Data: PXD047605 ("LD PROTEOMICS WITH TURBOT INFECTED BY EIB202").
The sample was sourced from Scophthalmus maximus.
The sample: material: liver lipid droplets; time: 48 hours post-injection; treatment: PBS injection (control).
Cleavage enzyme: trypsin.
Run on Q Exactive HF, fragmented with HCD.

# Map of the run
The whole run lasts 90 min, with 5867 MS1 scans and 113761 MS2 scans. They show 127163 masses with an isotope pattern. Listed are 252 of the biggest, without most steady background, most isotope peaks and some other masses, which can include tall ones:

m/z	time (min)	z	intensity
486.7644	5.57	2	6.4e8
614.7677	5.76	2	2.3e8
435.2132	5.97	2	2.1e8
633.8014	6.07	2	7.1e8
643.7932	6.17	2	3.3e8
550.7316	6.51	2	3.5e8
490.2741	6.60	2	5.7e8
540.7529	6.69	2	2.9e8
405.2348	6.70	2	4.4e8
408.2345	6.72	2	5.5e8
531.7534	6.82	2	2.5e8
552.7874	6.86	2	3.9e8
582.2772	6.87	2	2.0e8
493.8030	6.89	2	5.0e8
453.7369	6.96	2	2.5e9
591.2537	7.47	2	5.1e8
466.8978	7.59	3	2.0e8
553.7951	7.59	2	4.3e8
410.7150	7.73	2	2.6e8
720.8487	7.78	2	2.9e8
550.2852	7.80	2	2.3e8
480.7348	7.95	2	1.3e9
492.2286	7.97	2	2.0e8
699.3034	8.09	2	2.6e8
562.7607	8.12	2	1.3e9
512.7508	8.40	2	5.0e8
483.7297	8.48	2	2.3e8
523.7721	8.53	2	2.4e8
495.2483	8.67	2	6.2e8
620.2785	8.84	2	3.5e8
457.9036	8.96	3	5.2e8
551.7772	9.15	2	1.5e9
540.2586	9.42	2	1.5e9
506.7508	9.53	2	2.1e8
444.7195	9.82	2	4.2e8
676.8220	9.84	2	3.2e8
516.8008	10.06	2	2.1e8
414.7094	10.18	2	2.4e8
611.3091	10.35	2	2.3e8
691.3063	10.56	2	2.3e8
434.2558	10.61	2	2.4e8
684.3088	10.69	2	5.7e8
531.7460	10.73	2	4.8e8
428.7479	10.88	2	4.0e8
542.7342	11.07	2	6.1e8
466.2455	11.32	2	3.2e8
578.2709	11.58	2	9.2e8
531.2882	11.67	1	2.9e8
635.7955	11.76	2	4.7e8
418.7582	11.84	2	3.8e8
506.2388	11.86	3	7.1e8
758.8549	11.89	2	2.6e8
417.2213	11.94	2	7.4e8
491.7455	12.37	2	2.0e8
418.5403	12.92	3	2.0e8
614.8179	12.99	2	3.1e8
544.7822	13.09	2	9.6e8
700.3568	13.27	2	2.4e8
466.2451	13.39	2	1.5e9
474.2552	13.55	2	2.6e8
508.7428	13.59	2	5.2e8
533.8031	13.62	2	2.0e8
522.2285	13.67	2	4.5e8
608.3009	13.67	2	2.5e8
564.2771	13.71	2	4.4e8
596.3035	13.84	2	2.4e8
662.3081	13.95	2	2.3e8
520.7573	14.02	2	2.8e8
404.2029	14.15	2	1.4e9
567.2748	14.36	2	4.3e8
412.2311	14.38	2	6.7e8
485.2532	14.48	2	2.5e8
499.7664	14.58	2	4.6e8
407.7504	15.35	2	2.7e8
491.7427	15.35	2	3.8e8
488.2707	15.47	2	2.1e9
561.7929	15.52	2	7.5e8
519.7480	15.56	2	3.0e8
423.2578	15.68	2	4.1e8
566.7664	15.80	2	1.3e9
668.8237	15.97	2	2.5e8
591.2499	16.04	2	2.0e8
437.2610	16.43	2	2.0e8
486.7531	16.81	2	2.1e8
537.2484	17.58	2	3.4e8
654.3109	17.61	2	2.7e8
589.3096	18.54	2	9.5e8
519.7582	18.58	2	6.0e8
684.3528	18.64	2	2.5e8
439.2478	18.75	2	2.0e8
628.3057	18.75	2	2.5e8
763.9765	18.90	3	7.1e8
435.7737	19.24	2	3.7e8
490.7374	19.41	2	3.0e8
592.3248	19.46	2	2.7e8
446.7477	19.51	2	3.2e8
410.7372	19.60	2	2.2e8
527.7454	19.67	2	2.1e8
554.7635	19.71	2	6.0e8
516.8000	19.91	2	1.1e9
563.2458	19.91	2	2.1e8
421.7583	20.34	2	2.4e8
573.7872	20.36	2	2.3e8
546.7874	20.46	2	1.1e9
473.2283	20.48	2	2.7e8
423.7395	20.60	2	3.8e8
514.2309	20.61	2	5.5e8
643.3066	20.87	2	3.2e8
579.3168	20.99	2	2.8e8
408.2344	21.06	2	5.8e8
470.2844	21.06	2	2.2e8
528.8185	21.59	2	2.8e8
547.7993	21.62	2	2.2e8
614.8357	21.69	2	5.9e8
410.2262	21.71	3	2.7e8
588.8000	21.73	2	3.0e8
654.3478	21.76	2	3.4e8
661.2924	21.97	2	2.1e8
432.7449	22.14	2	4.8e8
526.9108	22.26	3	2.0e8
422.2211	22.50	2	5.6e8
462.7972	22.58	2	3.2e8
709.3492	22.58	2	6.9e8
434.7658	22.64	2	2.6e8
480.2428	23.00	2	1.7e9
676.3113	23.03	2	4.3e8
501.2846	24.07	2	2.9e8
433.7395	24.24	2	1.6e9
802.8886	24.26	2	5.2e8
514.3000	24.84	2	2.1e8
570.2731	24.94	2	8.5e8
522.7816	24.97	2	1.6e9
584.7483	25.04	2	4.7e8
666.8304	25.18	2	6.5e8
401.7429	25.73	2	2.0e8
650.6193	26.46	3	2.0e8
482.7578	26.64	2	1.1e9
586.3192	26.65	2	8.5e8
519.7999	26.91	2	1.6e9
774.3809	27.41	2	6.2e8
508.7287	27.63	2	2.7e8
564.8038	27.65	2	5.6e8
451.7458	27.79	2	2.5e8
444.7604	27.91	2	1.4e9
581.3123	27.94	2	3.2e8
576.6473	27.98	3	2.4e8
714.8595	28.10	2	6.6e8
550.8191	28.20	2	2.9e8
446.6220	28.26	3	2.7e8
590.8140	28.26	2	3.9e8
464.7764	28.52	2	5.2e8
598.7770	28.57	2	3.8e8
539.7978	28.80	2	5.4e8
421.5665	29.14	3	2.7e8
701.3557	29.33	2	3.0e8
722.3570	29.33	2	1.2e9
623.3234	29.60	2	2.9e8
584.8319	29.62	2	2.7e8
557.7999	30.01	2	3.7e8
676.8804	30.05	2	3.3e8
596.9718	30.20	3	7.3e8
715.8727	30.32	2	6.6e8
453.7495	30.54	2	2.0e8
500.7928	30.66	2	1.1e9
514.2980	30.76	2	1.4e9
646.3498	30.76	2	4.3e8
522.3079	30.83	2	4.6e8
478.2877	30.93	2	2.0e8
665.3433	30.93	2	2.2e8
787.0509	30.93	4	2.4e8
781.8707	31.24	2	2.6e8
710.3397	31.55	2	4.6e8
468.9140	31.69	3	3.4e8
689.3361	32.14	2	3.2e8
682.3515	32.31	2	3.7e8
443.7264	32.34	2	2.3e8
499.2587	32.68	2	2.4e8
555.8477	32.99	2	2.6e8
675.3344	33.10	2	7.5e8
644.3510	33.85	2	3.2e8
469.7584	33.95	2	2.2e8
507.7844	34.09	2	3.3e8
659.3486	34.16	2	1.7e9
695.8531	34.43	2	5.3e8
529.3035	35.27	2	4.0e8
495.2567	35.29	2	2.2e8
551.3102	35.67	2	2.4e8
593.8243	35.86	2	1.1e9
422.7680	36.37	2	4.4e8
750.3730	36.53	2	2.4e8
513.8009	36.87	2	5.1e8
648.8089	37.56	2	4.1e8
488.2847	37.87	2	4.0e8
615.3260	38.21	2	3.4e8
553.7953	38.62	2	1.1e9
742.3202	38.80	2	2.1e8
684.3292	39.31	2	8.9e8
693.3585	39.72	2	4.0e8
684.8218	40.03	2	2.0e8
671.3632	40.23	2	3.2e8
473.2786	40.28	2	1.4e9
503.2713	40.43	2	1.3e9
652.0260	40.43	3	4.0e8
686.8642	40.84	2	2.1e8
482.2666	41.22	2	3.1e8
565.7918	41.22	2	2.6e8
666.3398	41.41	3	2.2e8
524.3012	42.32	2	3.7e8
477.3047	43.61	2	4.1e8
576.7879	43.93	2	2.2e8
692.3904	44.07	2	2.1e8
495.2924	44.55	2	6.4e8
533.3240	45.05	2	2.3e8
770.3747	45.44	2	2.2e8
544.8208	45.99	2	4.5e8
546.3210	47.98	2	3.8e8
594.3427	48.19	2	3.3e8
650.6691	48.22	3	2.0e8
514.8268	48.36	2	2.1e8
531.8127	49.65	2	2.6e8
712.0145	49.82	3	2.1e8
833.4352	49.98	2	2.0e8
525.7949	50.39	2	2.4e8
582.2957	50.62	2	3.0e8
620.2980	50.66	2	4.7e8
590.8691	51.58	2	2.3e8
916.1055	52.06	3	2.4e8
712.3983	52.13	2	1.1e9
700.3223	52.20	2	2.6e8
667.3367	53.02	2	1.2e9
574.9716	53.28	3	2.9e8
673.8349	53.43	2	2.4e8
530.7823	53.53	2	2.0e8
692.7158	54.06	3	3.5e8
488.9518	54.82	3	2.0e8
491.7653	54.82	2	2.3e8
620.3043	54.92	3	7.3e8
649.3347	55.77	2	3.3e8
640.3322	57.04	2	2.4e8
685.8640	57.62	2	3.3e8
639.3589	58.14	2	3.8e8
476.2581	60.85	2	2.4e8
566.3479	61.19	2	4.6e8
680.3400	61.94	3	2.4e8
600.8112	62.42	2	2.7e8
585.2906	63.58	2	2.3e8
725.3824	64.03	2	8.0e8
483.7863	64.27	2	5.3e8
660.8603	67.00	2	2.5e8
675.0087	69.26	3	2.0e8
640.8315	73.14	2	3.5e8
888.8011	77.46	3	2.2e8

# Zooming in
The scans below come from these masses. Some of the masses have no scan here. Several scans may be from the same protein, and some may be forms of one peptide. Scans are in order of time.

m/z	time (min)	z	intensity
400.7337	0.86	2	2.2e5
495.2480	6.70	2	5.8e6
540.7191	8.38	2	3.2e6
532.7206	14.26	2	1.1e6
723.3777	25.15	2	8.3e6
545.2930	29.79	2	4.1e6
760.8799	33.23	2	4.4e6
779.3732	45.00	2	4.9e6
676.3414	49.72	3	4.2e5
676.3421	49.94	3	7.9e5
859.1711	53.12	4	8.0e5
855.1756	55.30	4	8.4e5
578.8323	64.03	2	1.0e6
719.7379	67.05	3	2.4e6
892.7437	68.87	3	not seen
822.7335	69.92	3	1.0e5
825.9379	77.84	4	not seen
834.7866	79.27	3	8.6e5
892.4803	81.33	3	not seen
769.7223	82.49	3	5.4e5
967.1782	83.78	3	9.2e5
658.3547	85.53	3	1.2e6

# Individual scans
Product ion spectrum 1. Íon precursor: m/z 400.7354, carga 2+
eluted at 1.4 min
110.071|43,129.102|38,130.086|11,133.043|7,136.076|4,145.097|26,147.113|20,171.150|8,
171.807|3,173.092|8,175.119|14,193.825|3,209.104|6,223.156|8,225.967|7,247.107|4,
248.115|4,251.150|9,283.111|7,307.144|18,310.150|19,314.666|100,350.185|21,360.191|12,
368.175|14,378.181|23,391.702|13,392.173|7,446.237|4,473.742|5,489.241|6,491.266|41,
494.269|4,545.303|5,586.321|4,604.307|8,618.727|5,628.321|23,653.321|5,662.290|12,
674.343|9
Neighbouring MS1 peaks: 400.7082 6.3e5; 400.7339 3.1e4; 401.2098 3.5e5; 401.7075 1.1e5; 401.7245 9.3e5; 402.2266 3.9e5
Best hit: no peptide assigned

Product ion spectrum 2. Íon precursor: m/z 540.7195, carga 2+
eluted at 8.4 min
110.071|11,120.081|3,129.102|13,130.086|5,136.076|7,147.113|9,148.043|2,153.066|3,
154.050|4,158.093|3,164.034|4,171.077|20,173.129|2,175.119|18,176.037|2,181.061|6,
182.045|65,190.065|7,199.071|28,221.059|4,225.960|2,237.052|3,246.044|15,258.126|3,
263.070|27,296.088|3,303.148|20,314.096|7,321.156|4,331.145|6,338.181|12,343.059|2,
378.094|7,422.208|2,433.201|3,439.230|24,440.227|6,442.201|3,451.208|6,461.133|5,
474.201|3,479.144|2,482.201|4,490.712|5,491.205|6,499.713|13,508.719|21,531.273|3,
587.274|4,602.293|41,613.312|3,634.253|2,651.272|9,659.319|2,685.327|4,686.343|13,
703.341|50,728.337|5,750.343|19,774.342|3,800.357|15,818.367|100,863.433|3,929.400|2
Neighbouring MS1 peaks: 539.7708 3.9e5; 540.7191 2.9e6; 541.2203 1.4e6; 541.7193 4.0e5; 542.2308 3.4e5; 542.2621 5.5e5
Best hit: DM(ox)DTYTYR
Conf.: confident, 99%
From: Methylmalonate-semialdehyde/malonate-semialdehyde dehydrogenase [acylating], mitochondrial (LOC118290710, A0A8D3E6V5)
Marked peaks: imm(Y) (136.08) | y1-NH3 (158.09) | y1 (175.12) | b2-CH4SO (199.07) | b2 (263.07) | b3-CH4SO (314.10) | y2-NH3 (321.16) | y2 (338.18) | b3 (378.09) | y3-NH3 (422.21) | y3 (439.23) | b4-H2O (461.13) | y7-H2O++ (474.20) | b4 (479.14) | prec-CH4SO++ (508.72) | y4 (602.29) | y5-H2O (685.33) | y5 (703.34) | y6-H2O (800.36) | y6 (818.37)

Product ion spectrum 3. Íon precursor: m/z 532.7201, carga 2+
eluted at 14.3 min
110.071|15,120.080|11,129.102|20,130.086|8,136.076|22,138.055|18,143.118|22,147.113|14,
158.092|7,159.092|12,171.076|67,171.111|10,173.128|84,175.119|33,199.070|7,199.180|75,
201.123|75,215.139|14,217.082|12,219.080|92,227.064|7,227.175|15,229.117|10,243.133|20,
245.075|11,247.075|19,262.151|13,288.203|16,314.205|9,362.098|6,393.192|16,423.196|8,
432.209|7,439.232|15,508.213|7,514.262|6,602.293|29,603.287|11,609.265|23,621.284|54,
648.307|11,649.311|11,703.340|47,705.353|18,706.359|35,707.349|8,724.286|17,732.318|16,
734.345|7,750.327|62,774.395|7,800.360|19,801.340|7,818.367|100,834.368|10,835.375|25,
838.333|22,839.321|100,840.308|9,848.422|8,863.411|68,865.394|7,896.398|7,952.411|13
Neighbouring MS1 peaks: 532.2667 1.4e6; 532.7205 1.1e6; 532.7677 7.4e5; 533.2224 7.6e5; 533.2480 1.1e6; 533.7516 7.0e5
Against scan 2, the neutral mass is about 16.00 Da lighter. Shared peaks include that scan's y1, y3, y4, y5 and y6. Moved by the same mass: that scan's b2 to 247.08, b3 to 362.10.
Best hit: DMDTYTYR
Conf.: confident, 99%
From: Methylmalonate-semialdehyde/malonate-semialdehyde dehydrogenase [acylating], mitochondrial (LOC118290710, A0A8D3E6V5)
Marked peaks: imm(Y) (136.08) | y1-NH3 (158.09) | y1 (175.12) | a2 (219.08) | b2 (247.08) | b3 (362.10) | y3 (439.23) | y4 (602.29) | y5 (703.34) | y6-H2O (800.36) | y6-NH3 (801.34) | y6 (818.37)
Looks chimeric with: SLLETEESR, charge 2, m/z 532.27; its peaks: b2 (201.12) | y2 (262.15) | b3 (314.21) | y5 (621.28) | y6 (750.33) | y7 (863.41)

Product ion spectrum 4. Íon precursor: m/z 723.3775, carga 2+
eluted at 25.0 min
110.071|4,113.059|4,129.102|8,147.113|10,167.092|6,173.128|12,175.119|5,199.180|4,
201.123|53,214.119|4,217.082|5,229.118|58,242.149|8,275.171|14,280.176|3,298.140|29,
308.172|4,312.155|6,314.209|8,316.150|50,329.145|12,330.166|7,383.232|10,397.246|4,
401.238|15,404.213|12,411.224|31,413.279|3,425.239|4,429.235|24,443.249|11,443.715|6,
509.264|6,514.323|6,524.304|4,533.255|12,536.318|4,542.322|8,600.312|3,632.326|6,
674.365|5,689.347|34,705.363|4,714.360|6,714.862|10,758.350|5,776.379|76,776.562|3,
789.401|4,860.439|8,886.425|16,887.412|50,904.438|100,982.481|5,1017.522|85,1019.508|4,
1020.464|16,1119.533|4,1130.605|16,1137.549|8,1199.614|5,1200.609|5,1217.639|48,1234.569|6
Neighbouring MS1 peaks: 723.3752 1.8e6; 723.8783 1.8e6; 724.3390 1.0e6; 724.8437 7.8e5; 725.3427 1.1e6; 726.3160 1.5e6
Best hit: VESLIQSGVEEGAK
Conf.: confident, 99%
From: Methylmalonate-semialdehyde/malonate-semialdehyde dehydrogenase [acylating], mitochondrial (LOC118290710, A0A8D3E6V5)
Marked peaks: y1-H2O (129.10) | y1 (147.11) | a2 (201.12) | internal-ES (217.08) | b2 (229.12) | internal-IQ (242.15) | y3 (275.17) | b3-H2O (298.14) | internal-ESL-H2O (312.16) | internal-SLI (314.21) | b3 (316.15) | internal-ESL (330.17) | a4 (401.24) | y4 (404.21) | b4-H2O (411.22) | b4 (429.24) | internal-ESLI (443.25) | y9-H2O++ (443.72) | y10++ (509.26) | a5 (514.32) | b5-H2O (524.30) | y5 (533.26) | b5 (542.32) | y12-H2O++ (600.31) | y6 (632.33) | y7 (689.35) | prec-NH3++ (714.86) | y8 (776.38) | y9-H2O (886.43) | y9-NH3 (887.41) | y9 (904.44) | y10 (1017.52) | y11 (1130.61) | y12-NH3 (1200.61) | y12 (1217.64)

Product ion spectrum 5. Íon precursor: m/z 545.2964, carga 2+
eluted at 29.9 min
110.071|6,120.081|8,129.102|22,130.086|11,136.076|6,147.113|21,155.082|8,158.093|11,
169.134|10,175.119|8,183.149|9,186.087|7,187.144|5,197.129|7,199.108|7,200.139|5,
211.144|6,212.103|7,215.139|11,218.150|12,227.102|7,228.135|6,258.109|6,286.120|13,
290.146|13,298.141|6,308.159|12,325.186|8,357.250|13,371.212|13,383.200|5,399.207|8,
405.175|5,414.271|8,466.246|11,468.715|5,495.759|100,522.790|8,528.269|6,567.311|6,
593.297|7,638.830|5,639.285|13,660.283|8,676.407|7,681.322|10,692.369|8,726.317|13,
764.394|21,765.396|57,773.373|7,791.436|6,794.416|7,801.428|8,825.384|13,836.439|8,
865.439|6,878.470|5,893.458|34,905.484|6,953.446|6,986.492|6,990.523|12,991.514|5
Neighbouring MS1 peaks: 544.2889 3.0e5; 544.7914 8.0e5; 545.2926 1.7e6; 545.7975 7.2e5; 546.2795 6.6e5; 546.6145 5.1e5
Best hit: VPGC(cam)TMLLAK
Conf.: confident, 99%
From: Methylmalonate-semialdehyde/malonate-semialdehyde dehydrogenase [acylating], mitochondrial (LOC118290710, A0A8D3E6V5)
Marked peaks: y1-H2O (129.10) | y1-NH3 (130.09) | y1 (147.11) | a2 (169.13) | b2 (197.13) | y2-H2O (200.14) | y2 (218.15) | y9++ (495.76) | internal-PGC(cam)TML (660.28) | y6 (676.41) | y7 (836.44) | y8 (893.46)
Looks chimeric with: NANVVDSIMK, charge 2, m/z 545.78; its peaks: b2 (186.09) | y5 (593.30) | y6 (692.37) | y7 (791.44) | y8 (905.48)

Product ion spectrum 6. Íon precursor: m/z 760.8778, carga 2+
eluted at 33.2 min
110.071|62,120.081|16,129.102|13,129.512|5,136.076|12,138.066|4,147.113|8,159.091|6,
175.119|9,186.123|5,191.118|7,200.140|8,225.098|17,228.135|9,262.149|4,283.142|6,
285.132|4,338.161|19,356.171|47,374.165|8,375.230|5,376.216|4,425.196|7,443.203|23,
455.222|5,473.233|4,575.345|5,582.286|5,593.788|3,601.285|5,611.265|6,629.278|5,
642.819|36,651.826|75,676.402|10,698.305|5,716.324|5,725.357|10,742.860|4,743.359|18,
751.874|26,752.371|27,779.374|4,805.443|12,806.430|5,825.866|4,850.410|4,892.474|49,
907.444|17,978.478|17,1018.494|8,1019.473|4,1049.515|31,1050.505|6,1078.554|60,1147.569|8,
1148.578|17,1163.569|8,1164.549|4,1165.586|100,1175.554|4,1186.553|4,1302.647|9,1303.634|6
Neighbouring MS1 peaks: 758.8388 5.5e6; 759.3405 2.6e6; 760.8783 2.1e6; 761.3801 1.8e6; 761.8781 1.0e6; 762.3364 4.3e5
Best hit: AFHSWSETSILSR
Conf.: confident, 99%
From: Methylmalonate-semialdehyde/malonate-semialdehyde dehydrogenase [acylating], mitochondrial (LOC118290710, A0A8D3E6V5)
Marked peaks: imm(H) (110.07) | imm(F) (120.08) | imm(W) (159.09) | y1 (175.12) | a2 (191.12) | internal-HS (225.10) | y2 (262.15) | b3-H2O (338.16) | b3 (356.17) | y3 (375.23) | b4-H2O (425.20) | b4 (443.20) | y5 (575.35) | a5 (601.29) | b5-H2O (611.27) | b5 (629.28) | y11-H2O++ (642.82) | y11++ (651.83) | y6 (676.40) | b6-H2O (698.31) | b6 (716.32) | y12++ (725.36) | prec-H2O++ (751.87) | prec-NH3++ (752.37) | y7 (805.44) | y8 (892.47) | y9 (1078.55) | y10-H2O (1147.57) | y10 (1165.59) | y11 (1302.65)

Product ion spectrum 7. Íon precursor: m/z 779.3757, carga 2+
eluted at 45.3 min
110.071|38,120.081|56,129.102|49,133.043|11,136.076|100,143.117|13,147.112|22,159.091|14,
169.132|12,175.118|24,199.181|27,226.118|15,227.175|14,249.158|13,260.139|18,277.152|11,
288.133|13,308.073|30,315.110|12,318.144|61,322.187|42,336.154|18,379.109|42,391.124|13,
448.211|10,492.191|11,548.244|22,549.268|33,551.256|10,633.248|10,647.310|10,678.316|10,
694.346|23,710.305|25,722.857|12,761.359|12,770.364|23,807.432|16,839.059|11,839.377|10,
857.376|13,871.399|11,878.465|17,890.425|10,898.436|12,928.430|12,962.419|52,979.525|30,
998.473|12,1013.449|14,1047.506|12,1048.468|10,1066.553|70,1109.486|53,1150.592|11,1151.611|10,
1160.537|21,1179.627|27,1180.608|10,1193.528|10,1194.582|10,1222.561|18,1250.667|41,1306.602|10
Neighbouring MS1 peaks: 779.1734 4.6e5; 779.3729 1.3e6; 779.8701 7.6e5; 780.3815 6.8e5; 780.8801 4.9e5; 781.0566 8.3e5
Best hit: C(cam)M(ox)ALSTAIFVGESR
Conf.: confident, 99%
From: Methylmalonate-semialdehyde/malonate-semialdehyde dehydrogenase [acylating], mitochondrial (LOC118290710, A0A8D3E6V5)
Marked peaks: imm(F) (120.08) | a1 (133.04) | y1 (175.12) | b2 (308.07) | b3-CH4SO (315.11) | b3 (379.11) | y4 (448.21) | b4 (492.19) | y6 (694.35) | prec-H2O++ (770.36) | y7 (807.43) | y8 (878.47) | y9 (979.53) | y10 (1066.55) | y11 (1179.63) | y12 (1250.67)

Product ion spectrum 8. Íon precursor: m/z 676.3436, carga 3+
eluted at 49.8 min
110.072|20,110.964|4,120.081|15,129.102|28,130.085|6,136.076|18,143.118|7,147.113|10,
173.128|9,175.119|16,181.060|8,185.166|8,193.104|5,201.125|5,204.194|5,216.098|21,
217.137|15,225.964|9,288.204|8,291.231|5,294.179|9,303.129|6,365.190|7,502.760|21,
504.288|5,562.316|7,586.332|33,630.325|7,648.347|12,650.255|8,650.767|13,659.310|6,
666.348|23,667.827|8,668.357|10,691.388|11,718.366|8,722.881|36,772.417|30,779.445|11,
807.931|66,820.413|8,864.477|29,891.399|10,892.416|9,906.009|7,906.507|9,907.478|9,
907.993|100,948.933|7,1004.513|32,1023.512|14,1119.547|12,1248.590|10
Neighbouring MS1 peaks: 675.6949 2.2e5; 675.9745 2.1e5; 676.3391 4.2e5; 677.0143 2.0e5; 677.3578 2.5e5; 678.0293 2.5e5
Best hit: HGGILTSIEDPSEQQFLR
Conf.: confident, 99%
From: Putative macrophage mannose receptor 1-like (SMAX5B_005834, A0A2U9BJA1)
Marked peaks: imm(H) (110.07) | imm(F) (120.08) | y1 (175.12) | y2 (288.20) | b4 (365.19) | y8++ (502.76) | b7-H2O (648.35) | b7 (666.35) | y5 (691.39) | b8 (779.45) | y7 (907.48) | y8 (1004.51) | b10 (1023.51) | y9 (1119.55) | y10 (1248.59)

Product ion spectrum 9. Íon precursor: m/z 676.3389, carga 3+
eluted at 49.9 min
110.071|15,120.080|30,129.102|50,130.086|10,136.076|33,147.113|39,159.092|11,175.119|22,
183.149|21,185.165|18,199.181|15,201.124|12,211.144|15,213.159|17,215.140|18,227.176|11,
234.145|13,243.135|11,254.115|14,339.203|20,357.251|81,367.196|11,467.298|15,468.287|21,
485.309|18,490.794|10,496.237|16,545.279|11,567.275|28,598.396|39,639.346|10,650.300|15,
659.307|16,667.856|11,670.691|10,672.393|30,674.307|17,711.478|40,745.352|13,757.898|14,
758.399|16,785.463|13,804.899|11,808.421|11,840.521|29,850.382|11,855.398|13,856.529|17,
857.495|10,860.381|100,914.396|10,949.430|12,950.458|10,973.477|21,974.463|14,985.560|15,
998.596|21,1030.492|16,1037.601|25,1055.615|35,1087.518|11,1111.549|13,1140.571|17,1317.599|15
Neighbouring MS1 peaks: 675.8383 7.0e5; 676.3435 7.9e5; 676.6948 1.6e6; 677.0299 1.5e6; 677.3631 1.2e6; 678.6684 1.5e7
Best hit: no confident match

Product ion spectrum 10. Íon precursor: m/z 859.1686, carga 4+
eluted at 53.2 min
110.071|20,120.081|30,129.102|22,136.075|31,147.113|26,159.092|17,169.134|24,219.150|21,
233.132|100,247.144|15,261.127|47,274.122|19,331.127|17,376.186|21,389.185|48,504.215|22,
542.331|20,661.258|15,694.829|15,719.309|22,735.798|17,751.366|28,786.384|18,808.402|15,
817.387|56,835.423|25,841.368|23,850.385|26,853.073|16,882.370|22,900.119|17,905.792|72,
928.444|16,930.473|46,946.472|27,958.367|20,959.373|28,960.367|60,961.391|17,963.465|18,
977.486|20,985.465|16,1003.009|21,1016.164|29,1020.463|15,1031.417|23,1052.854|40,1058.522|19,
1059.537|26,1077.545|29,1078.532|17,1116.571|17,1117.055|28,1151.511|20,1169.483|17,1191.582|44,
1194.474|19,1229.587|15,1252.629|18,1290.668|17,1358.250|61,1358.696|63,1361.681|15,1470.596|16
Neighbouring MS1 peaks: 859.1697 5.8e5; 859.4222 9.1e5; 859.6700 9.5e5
Best hit: M(ox)LQDSGAPDGTLNIIHGQHAAVNFIC(cam)DNPAIK
Conf.: confident, 99%
From: Methylmalonate-semialdehyde/malonate-semialdehyde dehydrogenase [acylating], mitochondrial (LOC118290710, A0A8D3E6V5)
Marked peaks: imm(H) (110.07) | imm(F) (120.08) | y1-H2O (129.10) | y1 (147.11) | a2 (233.13) | b2 (261.13) | internal-IC(cam) (274.12) | internal-QDS (331.13) | b3 (389.19) | b4 (504.22) | y5 (542.33) | b7 (719.31) | b23+++ (786.38) | y7 (817.39) | y25+++ (905.79) | y8 (930.47) | y17++ (946.47) | y28+++ (977.49) | y18++ (1003.01) | y30+++ (1058.52) | y19++ (1059.54) | y9 (1077.55) | y20++ (1116.57) | y10 (1191.58) | y11 (1290.67) | y12 (1361.68)

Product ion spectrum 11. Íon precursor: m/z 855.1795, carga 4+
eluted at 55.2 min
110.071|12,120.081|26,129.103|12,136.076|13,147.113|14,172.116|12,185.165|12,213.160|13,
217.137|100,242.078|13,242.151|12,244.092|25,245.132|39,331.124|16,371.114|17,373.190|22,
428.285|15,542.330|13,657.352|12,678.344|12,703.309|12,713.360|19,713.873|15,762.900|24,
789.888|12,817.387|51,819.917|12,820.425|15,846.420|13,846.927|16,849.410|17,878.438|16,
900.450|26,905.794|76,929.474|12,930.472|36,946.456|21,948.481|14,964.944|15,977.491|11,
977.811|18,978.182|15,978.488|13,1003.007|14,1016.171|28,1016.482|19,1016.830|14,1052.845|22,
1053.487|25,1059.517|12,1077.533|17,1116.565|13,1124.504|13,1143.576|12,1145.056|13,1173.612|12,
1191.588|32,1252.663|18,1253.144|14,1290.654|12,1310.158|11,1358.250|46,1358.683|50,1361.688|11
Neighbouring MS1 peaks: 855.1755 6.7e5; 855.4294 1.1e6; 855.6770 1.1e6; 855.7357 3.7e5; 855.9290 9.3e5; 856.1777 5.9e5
Relative to scan 10, the neutral mass is about 15.96 Da lighter. Recurring here: scan 10's y9, y10, y11, y12, y18++, y20++, y25+++ and y28+++.
Best hit: MLQDSGAPDGTLNIIHGQHAAVNFIC(cam)DNPAIK
Conf.: fairly confident, 90%
From: Methylmalonate-semialdehyde/malonate-semialdehyde dehydrogenase [acylating], mitochondrial (LOC118290710, A0A8D3E6V5)
Marked peaks: imm(H) (110.07) | imm(F) (120.08) | y1-H2O (129.10) | y1 (147.11) | a2 (217.14) | internal-LQ (242.15) | internal-QD (244.09) | b2 (245.13) | internal-QDS (331.12) | b3 (373.19) | y4 (428.29) | y5 (542.33) | y6 (657.35) | b7 (703.31) | y7 (817.39) | y25+++ (905.79) | y26+++ (929.47) | y8 (930.47) | y27+++ (948.48) | y28+++ (977.49) | y18++ (1003.01) | y9 (1077.53) | y20++ (1116.57) | y10 (1191.59) | y11 (1290.65) | y12 (1361.69)

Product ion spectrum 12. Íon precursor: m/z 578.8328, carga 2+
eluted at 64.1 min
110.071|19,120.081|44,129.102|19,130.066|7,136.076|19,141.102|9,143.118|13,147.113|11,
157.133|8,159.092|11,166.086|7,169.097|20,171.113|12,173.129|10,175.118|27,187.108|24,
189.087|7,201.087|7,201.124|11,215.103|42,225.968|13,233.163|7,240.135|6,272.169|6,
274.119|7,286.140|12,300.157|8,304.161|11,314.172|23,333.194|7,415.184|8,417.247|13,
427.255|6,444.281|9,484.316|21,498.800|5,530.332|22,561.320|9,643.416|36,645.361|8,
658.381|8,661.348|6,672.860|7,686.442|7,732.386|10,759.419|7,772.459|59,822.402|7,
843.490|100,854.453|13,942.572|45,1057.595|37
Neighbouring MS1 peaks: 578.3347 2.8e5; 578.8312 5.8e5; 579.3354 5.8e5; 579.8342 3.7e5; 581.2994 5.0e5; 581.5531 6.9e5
Best hit: VDVAELLLER
Conf.: confident, 99%
From: Ankyrin-1 (F2P81_013940, A0A6A4SS53)
Marked peaks: internal-VA-CO (143.12) | internal-VA (171.11) | y1 (175.12) | a2 (187.11) | internal-AE (201.09) | b2 (215.10) | internal-DVA (286.14) | internal-VAE (300.16) | y2 (304.16) | b3 (314.17) | internal-DVAE (415.18) | y3 (417.25) | internal-AELL (427.26) | y4 (530.33) | y5 (643.42) | y6 (772.46) | y7 (843.49) | y8 (942.57) | y9 (1057.60)

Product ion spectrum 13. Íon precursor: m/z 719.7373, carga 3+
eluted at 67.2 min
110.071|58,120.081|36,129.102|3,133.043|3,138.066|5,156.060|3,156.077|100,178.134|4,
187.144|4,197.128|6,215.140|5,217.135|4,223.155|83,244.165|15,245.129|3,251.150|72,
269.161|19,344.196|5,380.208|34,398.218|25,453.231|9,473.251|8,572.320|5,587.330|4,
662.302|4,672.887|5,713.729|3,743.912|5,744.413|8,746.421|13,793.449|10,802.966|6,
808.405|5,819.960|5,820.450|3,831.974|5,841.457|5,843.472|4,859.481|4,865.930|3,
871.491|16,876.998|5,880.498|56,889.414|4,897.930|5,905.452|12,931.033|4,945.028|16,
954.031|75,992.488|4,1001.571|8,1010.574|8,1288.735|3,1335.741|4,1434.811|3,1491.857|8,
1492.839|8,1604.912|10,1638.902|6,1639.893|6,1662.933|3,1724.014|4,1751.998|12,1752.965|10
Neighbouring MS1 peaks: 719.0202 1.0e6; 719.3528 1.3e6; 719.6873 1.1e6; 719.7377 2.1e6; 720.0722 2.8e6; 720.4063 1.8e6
Best hit: none found

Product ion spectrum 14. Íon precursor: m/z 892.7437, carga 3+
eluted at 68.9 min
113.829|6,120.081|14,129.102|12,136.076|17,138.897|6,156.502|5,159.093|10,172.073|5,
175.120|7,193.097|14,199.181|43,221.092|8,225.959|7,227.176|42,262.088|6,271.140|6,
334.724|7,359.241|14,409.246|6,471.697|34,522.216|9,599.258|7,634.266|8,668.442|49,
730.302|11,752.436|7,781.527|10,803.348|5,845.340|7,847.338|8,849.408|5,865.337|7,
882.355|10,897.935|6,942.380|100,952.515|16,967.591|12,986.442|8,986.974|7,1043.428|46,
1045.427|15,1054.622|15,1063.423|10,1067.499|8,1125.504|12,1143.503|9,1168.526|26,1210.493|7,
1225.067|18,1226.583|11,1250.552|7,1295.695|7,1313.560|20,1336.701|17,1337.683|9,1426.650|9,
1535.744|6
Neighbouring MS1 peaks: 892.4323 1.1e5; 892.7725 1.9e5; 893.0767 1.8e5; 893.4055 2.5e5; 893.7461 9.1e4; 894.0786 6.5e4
Best hit: GYEN(deam)GNFVGPTILGNVTPDMTC(cam)YR
Conf.: leaning, 70%
Other possibilities: GYENGN(deam)FVGPTILGNVTPDMTC(cam)YR (doubtful, 15%)
From: Methylmalonate-semialdehyde/malonate-semialdehyde dehydrogenase [acylating], mitochondrial (LOC118290710, A0A8D3E6V5)
Marked peaks, assuming the first: imm(F) (120.08) | imm(Y) (136.08) | internal-GN (172.07) | y1 (175.12) | a2 (193.10) | internal-IL-CO (199.18) | b2 (221.09) | internal-IL (227.18) | internal-GNV (271.14) | y7++ (471.70) | y8++ (522.22) | y4 (599.26) | y5 (730.30) | y6 (845.34) | b8-NH3 (865.34) | b8 (882.36) | y16++ (897.94) | y7 (942.38) | y8 (1043.43) | b12 (1250.55) | y11 (1313.56) | y12 (1426.65)

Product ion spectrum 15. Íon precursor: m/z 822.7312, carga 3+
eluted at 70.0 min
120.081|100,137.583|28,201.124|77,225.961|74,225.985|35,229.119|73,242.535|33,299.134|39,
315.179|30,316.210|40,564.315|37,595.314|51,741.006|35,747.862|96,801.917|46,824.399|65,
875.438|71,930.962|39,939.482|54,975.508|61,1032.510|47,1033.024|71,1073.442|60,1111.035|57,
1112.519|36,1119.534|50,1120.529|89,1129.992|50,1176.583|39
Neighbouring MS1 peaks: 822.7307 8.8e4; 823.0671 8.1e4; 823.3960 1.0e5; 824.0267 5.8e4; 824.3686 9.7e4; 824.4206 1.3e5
Best hit: LDSSDAQFVDVLHTDIDSLGYR
Conf.: fairly confident, 90%
From: Lipase domain-containing protein (lipia, A0A8D3ALF1)
Marked peaks: imm(F) (120.08) | a2 (201.12) | b2 (229.12) | y5 (595.31) | y14++ (801.92) | y15++ (875.44) | y16-NH3++ (930.96) | y16++ (939.48) | y18++ (1032.51) | y20-NH3++ (1111.04) | y20++ (1119.53) | y10 (1176.58)

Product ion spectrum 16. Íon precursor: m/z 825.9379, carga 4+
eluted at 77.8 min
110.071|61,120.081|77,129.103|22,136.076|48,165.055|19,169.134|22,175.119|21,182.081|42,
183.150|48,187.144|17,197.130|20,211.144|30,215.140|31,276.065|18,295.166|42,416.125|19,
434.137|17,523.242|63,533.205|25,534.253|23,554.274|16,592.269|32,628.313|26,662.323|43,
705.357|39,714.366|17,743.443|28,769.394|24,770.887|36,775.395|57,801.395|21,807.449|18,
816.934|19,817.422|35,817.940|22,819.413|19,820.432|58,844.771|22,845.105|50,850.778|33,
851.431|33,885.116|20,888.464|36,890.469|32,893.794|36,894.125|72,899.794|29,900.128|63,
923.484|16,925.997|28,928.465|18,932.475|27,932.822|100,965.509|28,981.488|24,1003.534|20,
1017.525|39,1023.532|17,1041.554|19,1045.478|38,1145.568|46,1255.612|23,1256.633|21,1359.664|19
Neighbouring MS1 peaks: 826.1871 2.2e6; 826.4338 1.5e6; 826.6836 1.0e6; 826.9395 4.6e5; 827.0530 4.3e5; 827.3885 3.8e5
Best hit: KYTHEVDVGQIGVNVPIPVPLPM(ox)FSFTGSR
Conf.: tentative, 60%
From: Methylmalonate-semialdehyde/malonate-semialdehyde dehydrogenase [acylating], mitochondrial (LOC118290710, A0A8D3E6V5), if the peptide is right
Marked peaks: imm(H) (110.07) | imm(F) (120.08) | imm(Y) (136.08) | y1 (175.12) | y9++ (523.24) | y11++ (628.31) | b13-NH3++ (705.36) | b14++ (770.89) | y7 (801.40) | b15++ (820.43) | b18-NH3++ (965.51) | y9 (1045.48) | y11 (1255.61)
Looks chimeric with: DC(cam)SAVESQLQDVQELLQEETR, charge 3, m/z 826.39; its peaks: b2 (276.07) | b4 (434.14) | b5 (533.21) | y4 (534.25) | y6 (775.40) | y8 (1017.53)

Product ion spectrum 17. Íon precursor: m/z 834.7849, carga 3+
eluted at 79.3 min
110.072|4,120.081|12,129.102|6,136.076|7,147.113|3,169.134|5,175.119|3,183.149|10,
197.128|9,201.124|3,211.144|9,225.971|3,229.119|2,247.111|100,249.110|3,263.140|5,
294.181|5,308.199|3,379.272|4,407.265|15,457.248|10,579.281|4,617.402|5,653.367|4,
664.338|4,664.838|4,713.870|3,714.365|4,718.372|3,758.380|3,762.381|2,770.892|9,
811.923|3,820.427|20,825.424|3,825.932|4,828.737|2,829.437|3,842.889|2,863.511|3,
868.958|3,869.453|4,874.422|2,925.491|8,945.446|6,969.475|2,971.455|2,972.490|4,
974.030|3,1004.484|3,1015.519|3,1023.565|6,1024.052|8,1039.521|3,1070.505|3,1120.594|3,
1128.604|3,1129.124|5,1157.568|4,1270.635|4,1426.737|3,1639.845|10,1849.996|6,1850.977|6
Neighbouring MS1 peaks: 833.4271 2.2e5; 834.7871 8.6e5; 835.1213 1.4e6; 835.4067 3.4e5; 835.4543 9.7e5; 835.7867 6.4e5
Best hit: KYTHEVDVGQIGVNVPIPVPLPM
Conf.: confident, 99%
From: Methylmalonate-semialdehyde/malonate-semialdehyde dehydrogenase [acylating], mitochondrial (LOC118290710, A0A8D3E6V5)
Marked peaks: imm(H) (110.07) | imm(Y) (136.08) | internal-VP-CO (169.13) | internal-PI-CO (183.15) | internal-VP (197.13) | internal-EV-CO (201.12) | internal-PI (211.14) | internal-EV (229.12) | y2 (247.11) | internal-PVP (294.18) | internal-PIP (308.20) | internal-VPIP (407.27) | y4 (457.25) | b10++ (579.28) | internal-PIPVPL (617.40) | y6 (653.37) | b12++ (664.34) | b12++ isotope (664.84) | b13++ (713.87) | b13++ isotope (714.37) | b6 (758.38) | b14-NH3++ (762.38) | b14++ (770.89) | b15-NH3++ (811.92) | b15++ (820.43) | y8 (863.51) | b16++ (868.96) | b16++ isotope (869.45) | b17++ (925.49) | b8 (972.49) | b18++ (974.03) | b19++ (1023.57) | b21++ (1128.60) | b10 (1157.57) | b11 (1270.64) | b13 (1426.74) | b15 (1639.85) | b17 (1850.00)

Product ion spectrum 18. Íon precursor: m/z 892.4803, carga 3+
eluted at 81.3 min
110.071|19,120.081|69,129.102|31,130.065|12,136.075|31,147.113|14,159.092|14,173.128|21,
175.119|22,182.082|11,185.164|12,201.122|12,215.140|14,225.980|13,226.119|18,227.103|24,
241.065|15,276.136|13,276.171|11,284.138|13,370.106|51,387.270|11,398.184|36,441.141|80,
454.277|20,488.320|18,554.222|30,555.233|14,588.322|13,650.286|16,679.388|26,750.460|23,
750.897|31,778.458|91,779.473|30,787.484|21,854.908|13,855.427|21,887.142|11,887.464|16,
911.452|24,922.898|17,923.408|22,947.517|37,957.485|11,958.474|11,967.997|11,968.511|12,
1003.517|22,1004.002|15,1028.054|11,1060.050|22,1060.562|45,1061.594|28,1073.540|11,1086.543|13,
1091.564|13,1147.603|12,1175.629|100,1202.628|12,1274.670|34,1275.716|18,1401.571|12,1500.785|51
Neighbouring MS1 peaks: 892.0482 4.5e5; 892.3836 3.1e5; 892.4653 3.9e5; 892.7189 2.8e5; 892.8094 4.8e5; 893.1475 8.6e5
Best hit: TRPVPQVPWNPEVDLC(cam)WLTLVR
Conf.: confident, 99%
From: Propionate--CoA ligase (acss2, A0A8D3B279)
Marked peaks: imm(W) (159.09) | y1 (175.12) | b5++ (276.17) | y3 (387.27) | internal-PWN (398.18) | b4 (454.28) | y4 (488.32) | b10++ (588.32) | b6 (679.39) | a7 (750.46) | b13++ (750.90) | b7 (778.46) | y6 (787.48) | y7 (947.52) | b9 (1061.59) | b10 (1175.63) | y10 (1274.67) | b13 (1500.79)

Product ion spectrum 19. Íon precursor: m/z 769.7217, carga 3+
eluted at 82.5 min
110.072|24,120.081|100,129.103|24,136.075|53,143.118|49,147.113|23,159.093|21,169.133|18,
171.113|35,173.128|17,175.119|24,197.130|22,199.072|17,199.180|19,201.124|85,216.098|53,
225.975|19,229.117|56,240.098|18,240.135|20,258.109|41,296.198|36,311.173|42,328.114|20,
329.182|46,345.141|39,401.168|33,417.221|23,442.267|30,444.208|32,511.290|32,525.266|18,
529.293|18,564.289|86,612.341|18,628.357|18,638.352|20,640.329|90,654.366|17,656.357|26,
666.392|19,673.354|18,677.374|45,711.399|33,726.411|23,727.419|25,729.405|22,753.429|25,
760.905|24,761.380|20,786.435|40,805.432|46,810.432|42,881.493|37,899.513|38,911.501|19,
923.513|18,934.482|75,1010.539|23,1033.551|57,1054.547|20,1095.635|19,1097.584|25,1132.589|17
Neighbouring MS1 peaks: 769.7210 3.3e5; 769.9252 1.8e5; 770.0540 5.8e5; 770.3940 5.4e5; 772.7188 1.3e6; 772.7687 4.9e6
Best hit: DLGDISTLADSSVVEQLFQNR
Conf.: confident, 99%
From: Propionate--CoA ligase (acss2, A0A8D3B279)
Marked peaks: imm(F) (120.08) | y1 (175.12) | a2 (201.12) | b2 (229.12) | b4 (401.17) | y3 (417.22) | y4 (564.29) | y5 (677.37) | y6 (805.43) | y7 (934.48) | y8 (1033.55)

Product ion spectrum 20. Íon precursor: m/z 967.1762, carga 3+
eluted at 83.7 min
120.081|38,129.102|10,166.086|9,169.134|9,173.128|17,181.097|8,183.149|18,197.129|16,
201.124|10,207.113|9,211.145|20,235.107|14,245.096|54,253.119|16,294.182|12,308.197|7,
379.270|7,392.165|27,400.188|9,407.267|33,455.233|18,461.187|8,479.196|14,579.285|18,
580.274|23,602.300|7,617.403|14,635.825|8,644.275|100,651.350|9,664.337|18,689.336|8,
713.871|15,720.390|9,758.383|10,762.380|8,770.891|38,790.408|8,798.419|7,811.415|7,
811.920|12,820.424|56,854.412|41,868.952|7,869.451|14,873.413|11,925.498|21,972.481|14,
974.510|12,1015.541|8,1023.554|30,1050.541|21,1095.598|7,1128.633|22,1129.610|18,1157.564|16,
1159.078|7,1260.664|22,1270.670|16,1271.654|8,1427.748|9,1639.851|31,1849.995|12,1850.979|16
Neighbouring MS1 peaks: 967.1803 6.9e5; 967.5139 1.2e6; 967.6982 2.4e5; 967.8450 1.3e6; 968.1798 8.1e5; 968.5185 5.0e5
Compared with scan 17, the neutral mass is about 397.17 Da heavier. The peaks in common include scan 17's b13++, b14++, b15, b15++, b16++, b17, b17++ and b19++. Moved by the same mass: that scan's y2 to 644.28 (y5 here), y4 to 854.41 (y7 here), y6 to 1050.54 (y9 here), y8 to 1260.66 (y11 here).
Best hit: KYTHEVDVGQIGVNVPIPVPLPM(ox)FSF
Conf.: fairly confident, 95%
From: Methylmalonate-semialdehyde/malonate-semialdehyde dehydrogenase [acylating], mitochondrial (LOC118290710, A0A8D3E6V5)
Marked peaks: imm(F) (120.08) | y1 (166.09) | internal-VP-CO (169.13) | internal-PI-CO (183.15) | internal-VP (197.13) | internal-PI (211.15) | y2-H2O (235.11) | internal-PM(ox) (245.10) | y2 (253.12) | internal-PVP (294.18) | internal-PIP (308.20) | internal-PM(ox)F (392.17) | y3 (400.19) | internal-VPIP (407.27) | internal-PLPM(ox) (455.23) | internal-PM(ox)FS (479.20) | b10++ (579.29) | y5-CH4SO (580.27) | internal-PLPM(ox)F (602.30) | internal-PIPVPL (617.40) | b11++ (635.83) | y5 (644.28) | internal-PVPLPM(ox) (651.35) | b12++ (664.34) | internal-PLPM(ox)FS (689.34) | b13++ (713.87) | b6 (758.38) | b14-NH3++ (762.38) | b14++ (770.89) | b15-H2O++ (811.42) | b15-NH3++ (811.92) | b15++ (820.42) | y7 (854.41) | b16++ (868.95) | b16++ isotope (869.45) | b7 (873.41) | b17++ (925.50) | b8 (972.48) | b19++ (1023.55) | y9 (1050.54) | b21++ (1128.63) | b10 (1157.56) | y11 (1260.66) | b15 (1639.85) | b17 (1850.00)

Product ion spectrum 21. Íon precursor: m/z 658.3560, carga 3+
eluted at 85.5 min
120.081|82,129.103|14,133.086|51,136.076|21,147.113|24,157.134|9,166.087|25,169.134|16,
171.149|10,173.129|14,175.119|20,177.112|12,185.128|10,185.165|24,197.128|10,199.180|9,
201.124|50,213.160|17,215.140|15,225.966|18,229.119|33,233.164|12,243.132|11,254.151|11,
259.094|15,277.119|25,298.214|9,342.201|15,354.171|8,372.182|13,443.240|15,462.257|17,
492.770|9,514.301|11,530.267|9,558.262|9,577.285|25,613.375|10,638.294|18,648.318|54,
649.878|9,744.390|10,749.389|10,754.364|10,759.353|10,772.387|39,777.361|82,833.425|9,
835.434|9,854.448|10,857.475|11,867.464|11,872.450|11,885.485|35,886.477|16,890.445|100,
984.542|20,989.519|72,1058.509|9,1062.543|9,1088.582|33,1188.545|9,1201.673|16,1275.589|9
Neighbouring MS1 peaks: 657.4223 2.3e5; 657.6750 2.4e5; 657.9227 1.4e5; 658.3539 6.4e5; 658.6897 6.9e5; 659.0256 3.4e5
Best hit: EEIFGPVLVVLEADSLDK
Conf.: confident, 99%
From: Methylmalonate-semialdehyde/malonate-semialdehyde dehydrogenase [acylating], mitochondrial (LOC118290710, A0A8D3E6V5)
Marked peaks: imm(F) (120.08) | y1-H2O (129.10) | y1 (147.11) | internal-PV-CO (169.13) | internal-SL-CO (173.13) | internal-VL-CO (185.17) | internal-PV (197.13) | internal-SL (201.12) | internal-VL (213.16) | internal-EI-CO (215.14) | internal-LD (229.12) | internal-EI (243.13) | internal-GPV (254.15) | b2 (259.09) | internal-VLE (342.20) | b3-H2O (354.17) | b3 (372.18) | y4 (462.26) | b5-H2O (558.26) | y5 (577.29) | y6 (648.32) | a7 (744.39) | y7-H2O (759.35) | b7 (772.39) | y7 (777.36) | a8 (857.48) | b8-H2O (867.46) | y8-H2O (872.45) | b8 (885.49) | y8 (890.45) | b9 (984.54) | y9 (989.52) | y10 (1088.58) | y11 (1201.67)

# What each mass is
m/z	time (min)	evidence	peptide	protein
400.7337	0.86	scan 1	unknown	-
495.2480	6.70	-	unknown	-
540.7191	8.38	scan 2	DM(ox)DTYTYR	Methylmalonate-semialdehyde/malonate-semialdehyde dehydrogenase [acylating], mitochondrial (A0A8D3E6V5)
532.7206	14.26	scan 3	DMDTYTYR	Methylmalonate-semialdehyde/malonate-semialdehyde dehydrogenase [acylating], mitochondrial (A0A8D3E6V5)
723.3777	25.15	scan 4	VESLIQSGVEEGAK	Methylmalonate-semialdehyde/malonate-semialdehyde dehydrogenase [acylating], mitochondrial (A0A8D3E6V5)
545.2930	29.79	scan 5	VPGC(cam)TMLLAK	Methylmalonate-semialdehyde/malonate-semialdehyde dehydrogenase [acylating], mitochondrial (A0A8D3E6V5)
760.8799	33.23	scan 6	AFHSWSETSILSR	Methylmalonate-semialdehyde/malonate-semialdehyde dehydrogenase [acylating], mitochondrial (A0A8D3E6V5)
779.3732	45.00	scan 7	C(cam)M(ox)ALSTAIFVGESR	Methylmalonate-semialdehyde/malonate-semialdehyde dehydrogenase [acylating], mitochondrial (A0A8D3E6V5)
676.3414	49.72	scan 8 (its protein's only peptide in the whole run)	HGGILTSIEDPSEQQFLR	Putative macrophage mannose receptor 1-like (A0A2U9BJA1) (rests on one peptide)
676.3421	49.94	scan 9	unknown	-
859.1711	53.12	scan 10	M(ox)LQDSGAPDGTLNIIHGQHAAVNFIC(cam)DNPAIK	Methylmalonate-semialdehyde/malonate-semialdehyde dehydrogenase [acylating], mitochondrial (A0A8D3E6V5)
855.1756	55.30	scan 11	MLQDSGAPDGTLNIIHGQHAAVNFIC(cam)DNPAIK	Methylmalonate-semialdehyde/malonate-semialdehyde dehydrogenase [acylating], mitochondrial (A0A8D3E6V5)
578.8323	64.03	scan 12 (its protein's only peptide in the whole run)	VDVAELLLER	Ankyrin-1 (A0A6A4SS53) (rests on one peptide)
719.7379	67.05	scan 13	unknown	-
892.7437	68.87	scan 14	GYEN(deam)GNFVGPTILGNVTPDMTC(cam)YR (uncertain)	Methylmalonate-semialdehyde/malonate-semialdehyde dehydrogenase [acylating], mitochondrial (A0A8D3E6V5)
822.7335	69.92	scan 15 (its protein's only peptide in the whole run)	LDSSDAQFVDVLHTDIDSLGYR	lipia (rests on one peptide)
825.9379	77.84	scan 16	KYTHEVDVGQIGVNVPIPVPLPM(ox)FSFTGSR (uncertain)	Methylmalonate-semialdehyde/malonate-semialdehyde dehydrogenase [acylating], mitochondrial (A0A8D3E6V5), if the peptide is right
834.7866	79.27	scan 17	KYTHEVDVGQIGVNVPIPVPLPM	Methylmalonate-semialdehyde/malonate-semialdehyde dehydrogenase [acylating], mitochondrial (A0A8D3E6V5)
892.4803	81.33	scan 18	TRPVPQVPWNPEVDLC(cam)WLTLVR	acss2
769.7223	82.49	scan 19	DLGDISTLADSSVVEQLFQNR	acss2
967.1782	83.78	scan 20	KYTHEVDVGQIGVNVPIPVPLPM(ox)FSF	Methylmalonate-semialdehyde/malonate-semialdehyde dehydrogenase [acylating], mitochondrial (A0A8D3E6V5)
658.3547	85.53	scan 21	EEIFGPVLVVLEADSLDK	Methylmalonate-semialdehyde/malonate-semialdehyde dehydrogenase [acylating], mitochondrial (A0A8D3E6V5)

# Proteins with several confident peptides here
- Scans 2, 3, 4, 5, 6, 7, 10, 11, 14, 17, 20 and 21: 10 peptides of Methylmalonate-semialdehyde/malonate-semialdehyde dehydrogenase [acylating], mitochondrial (LOC118290710, A0A8D3E6V5). These scans cover residues 95-107, 172-179, 220-261, 323-336, 361-374, 386-427 and 453-478 of its 529 residues. Scan 16 may belong here too.
- Scans 18 and 19: 2 peptides of Propionate--CoA ligase (acss2, A0A8D3B279). These scans cover residues 271-292 and 674-694 of its 699 residues.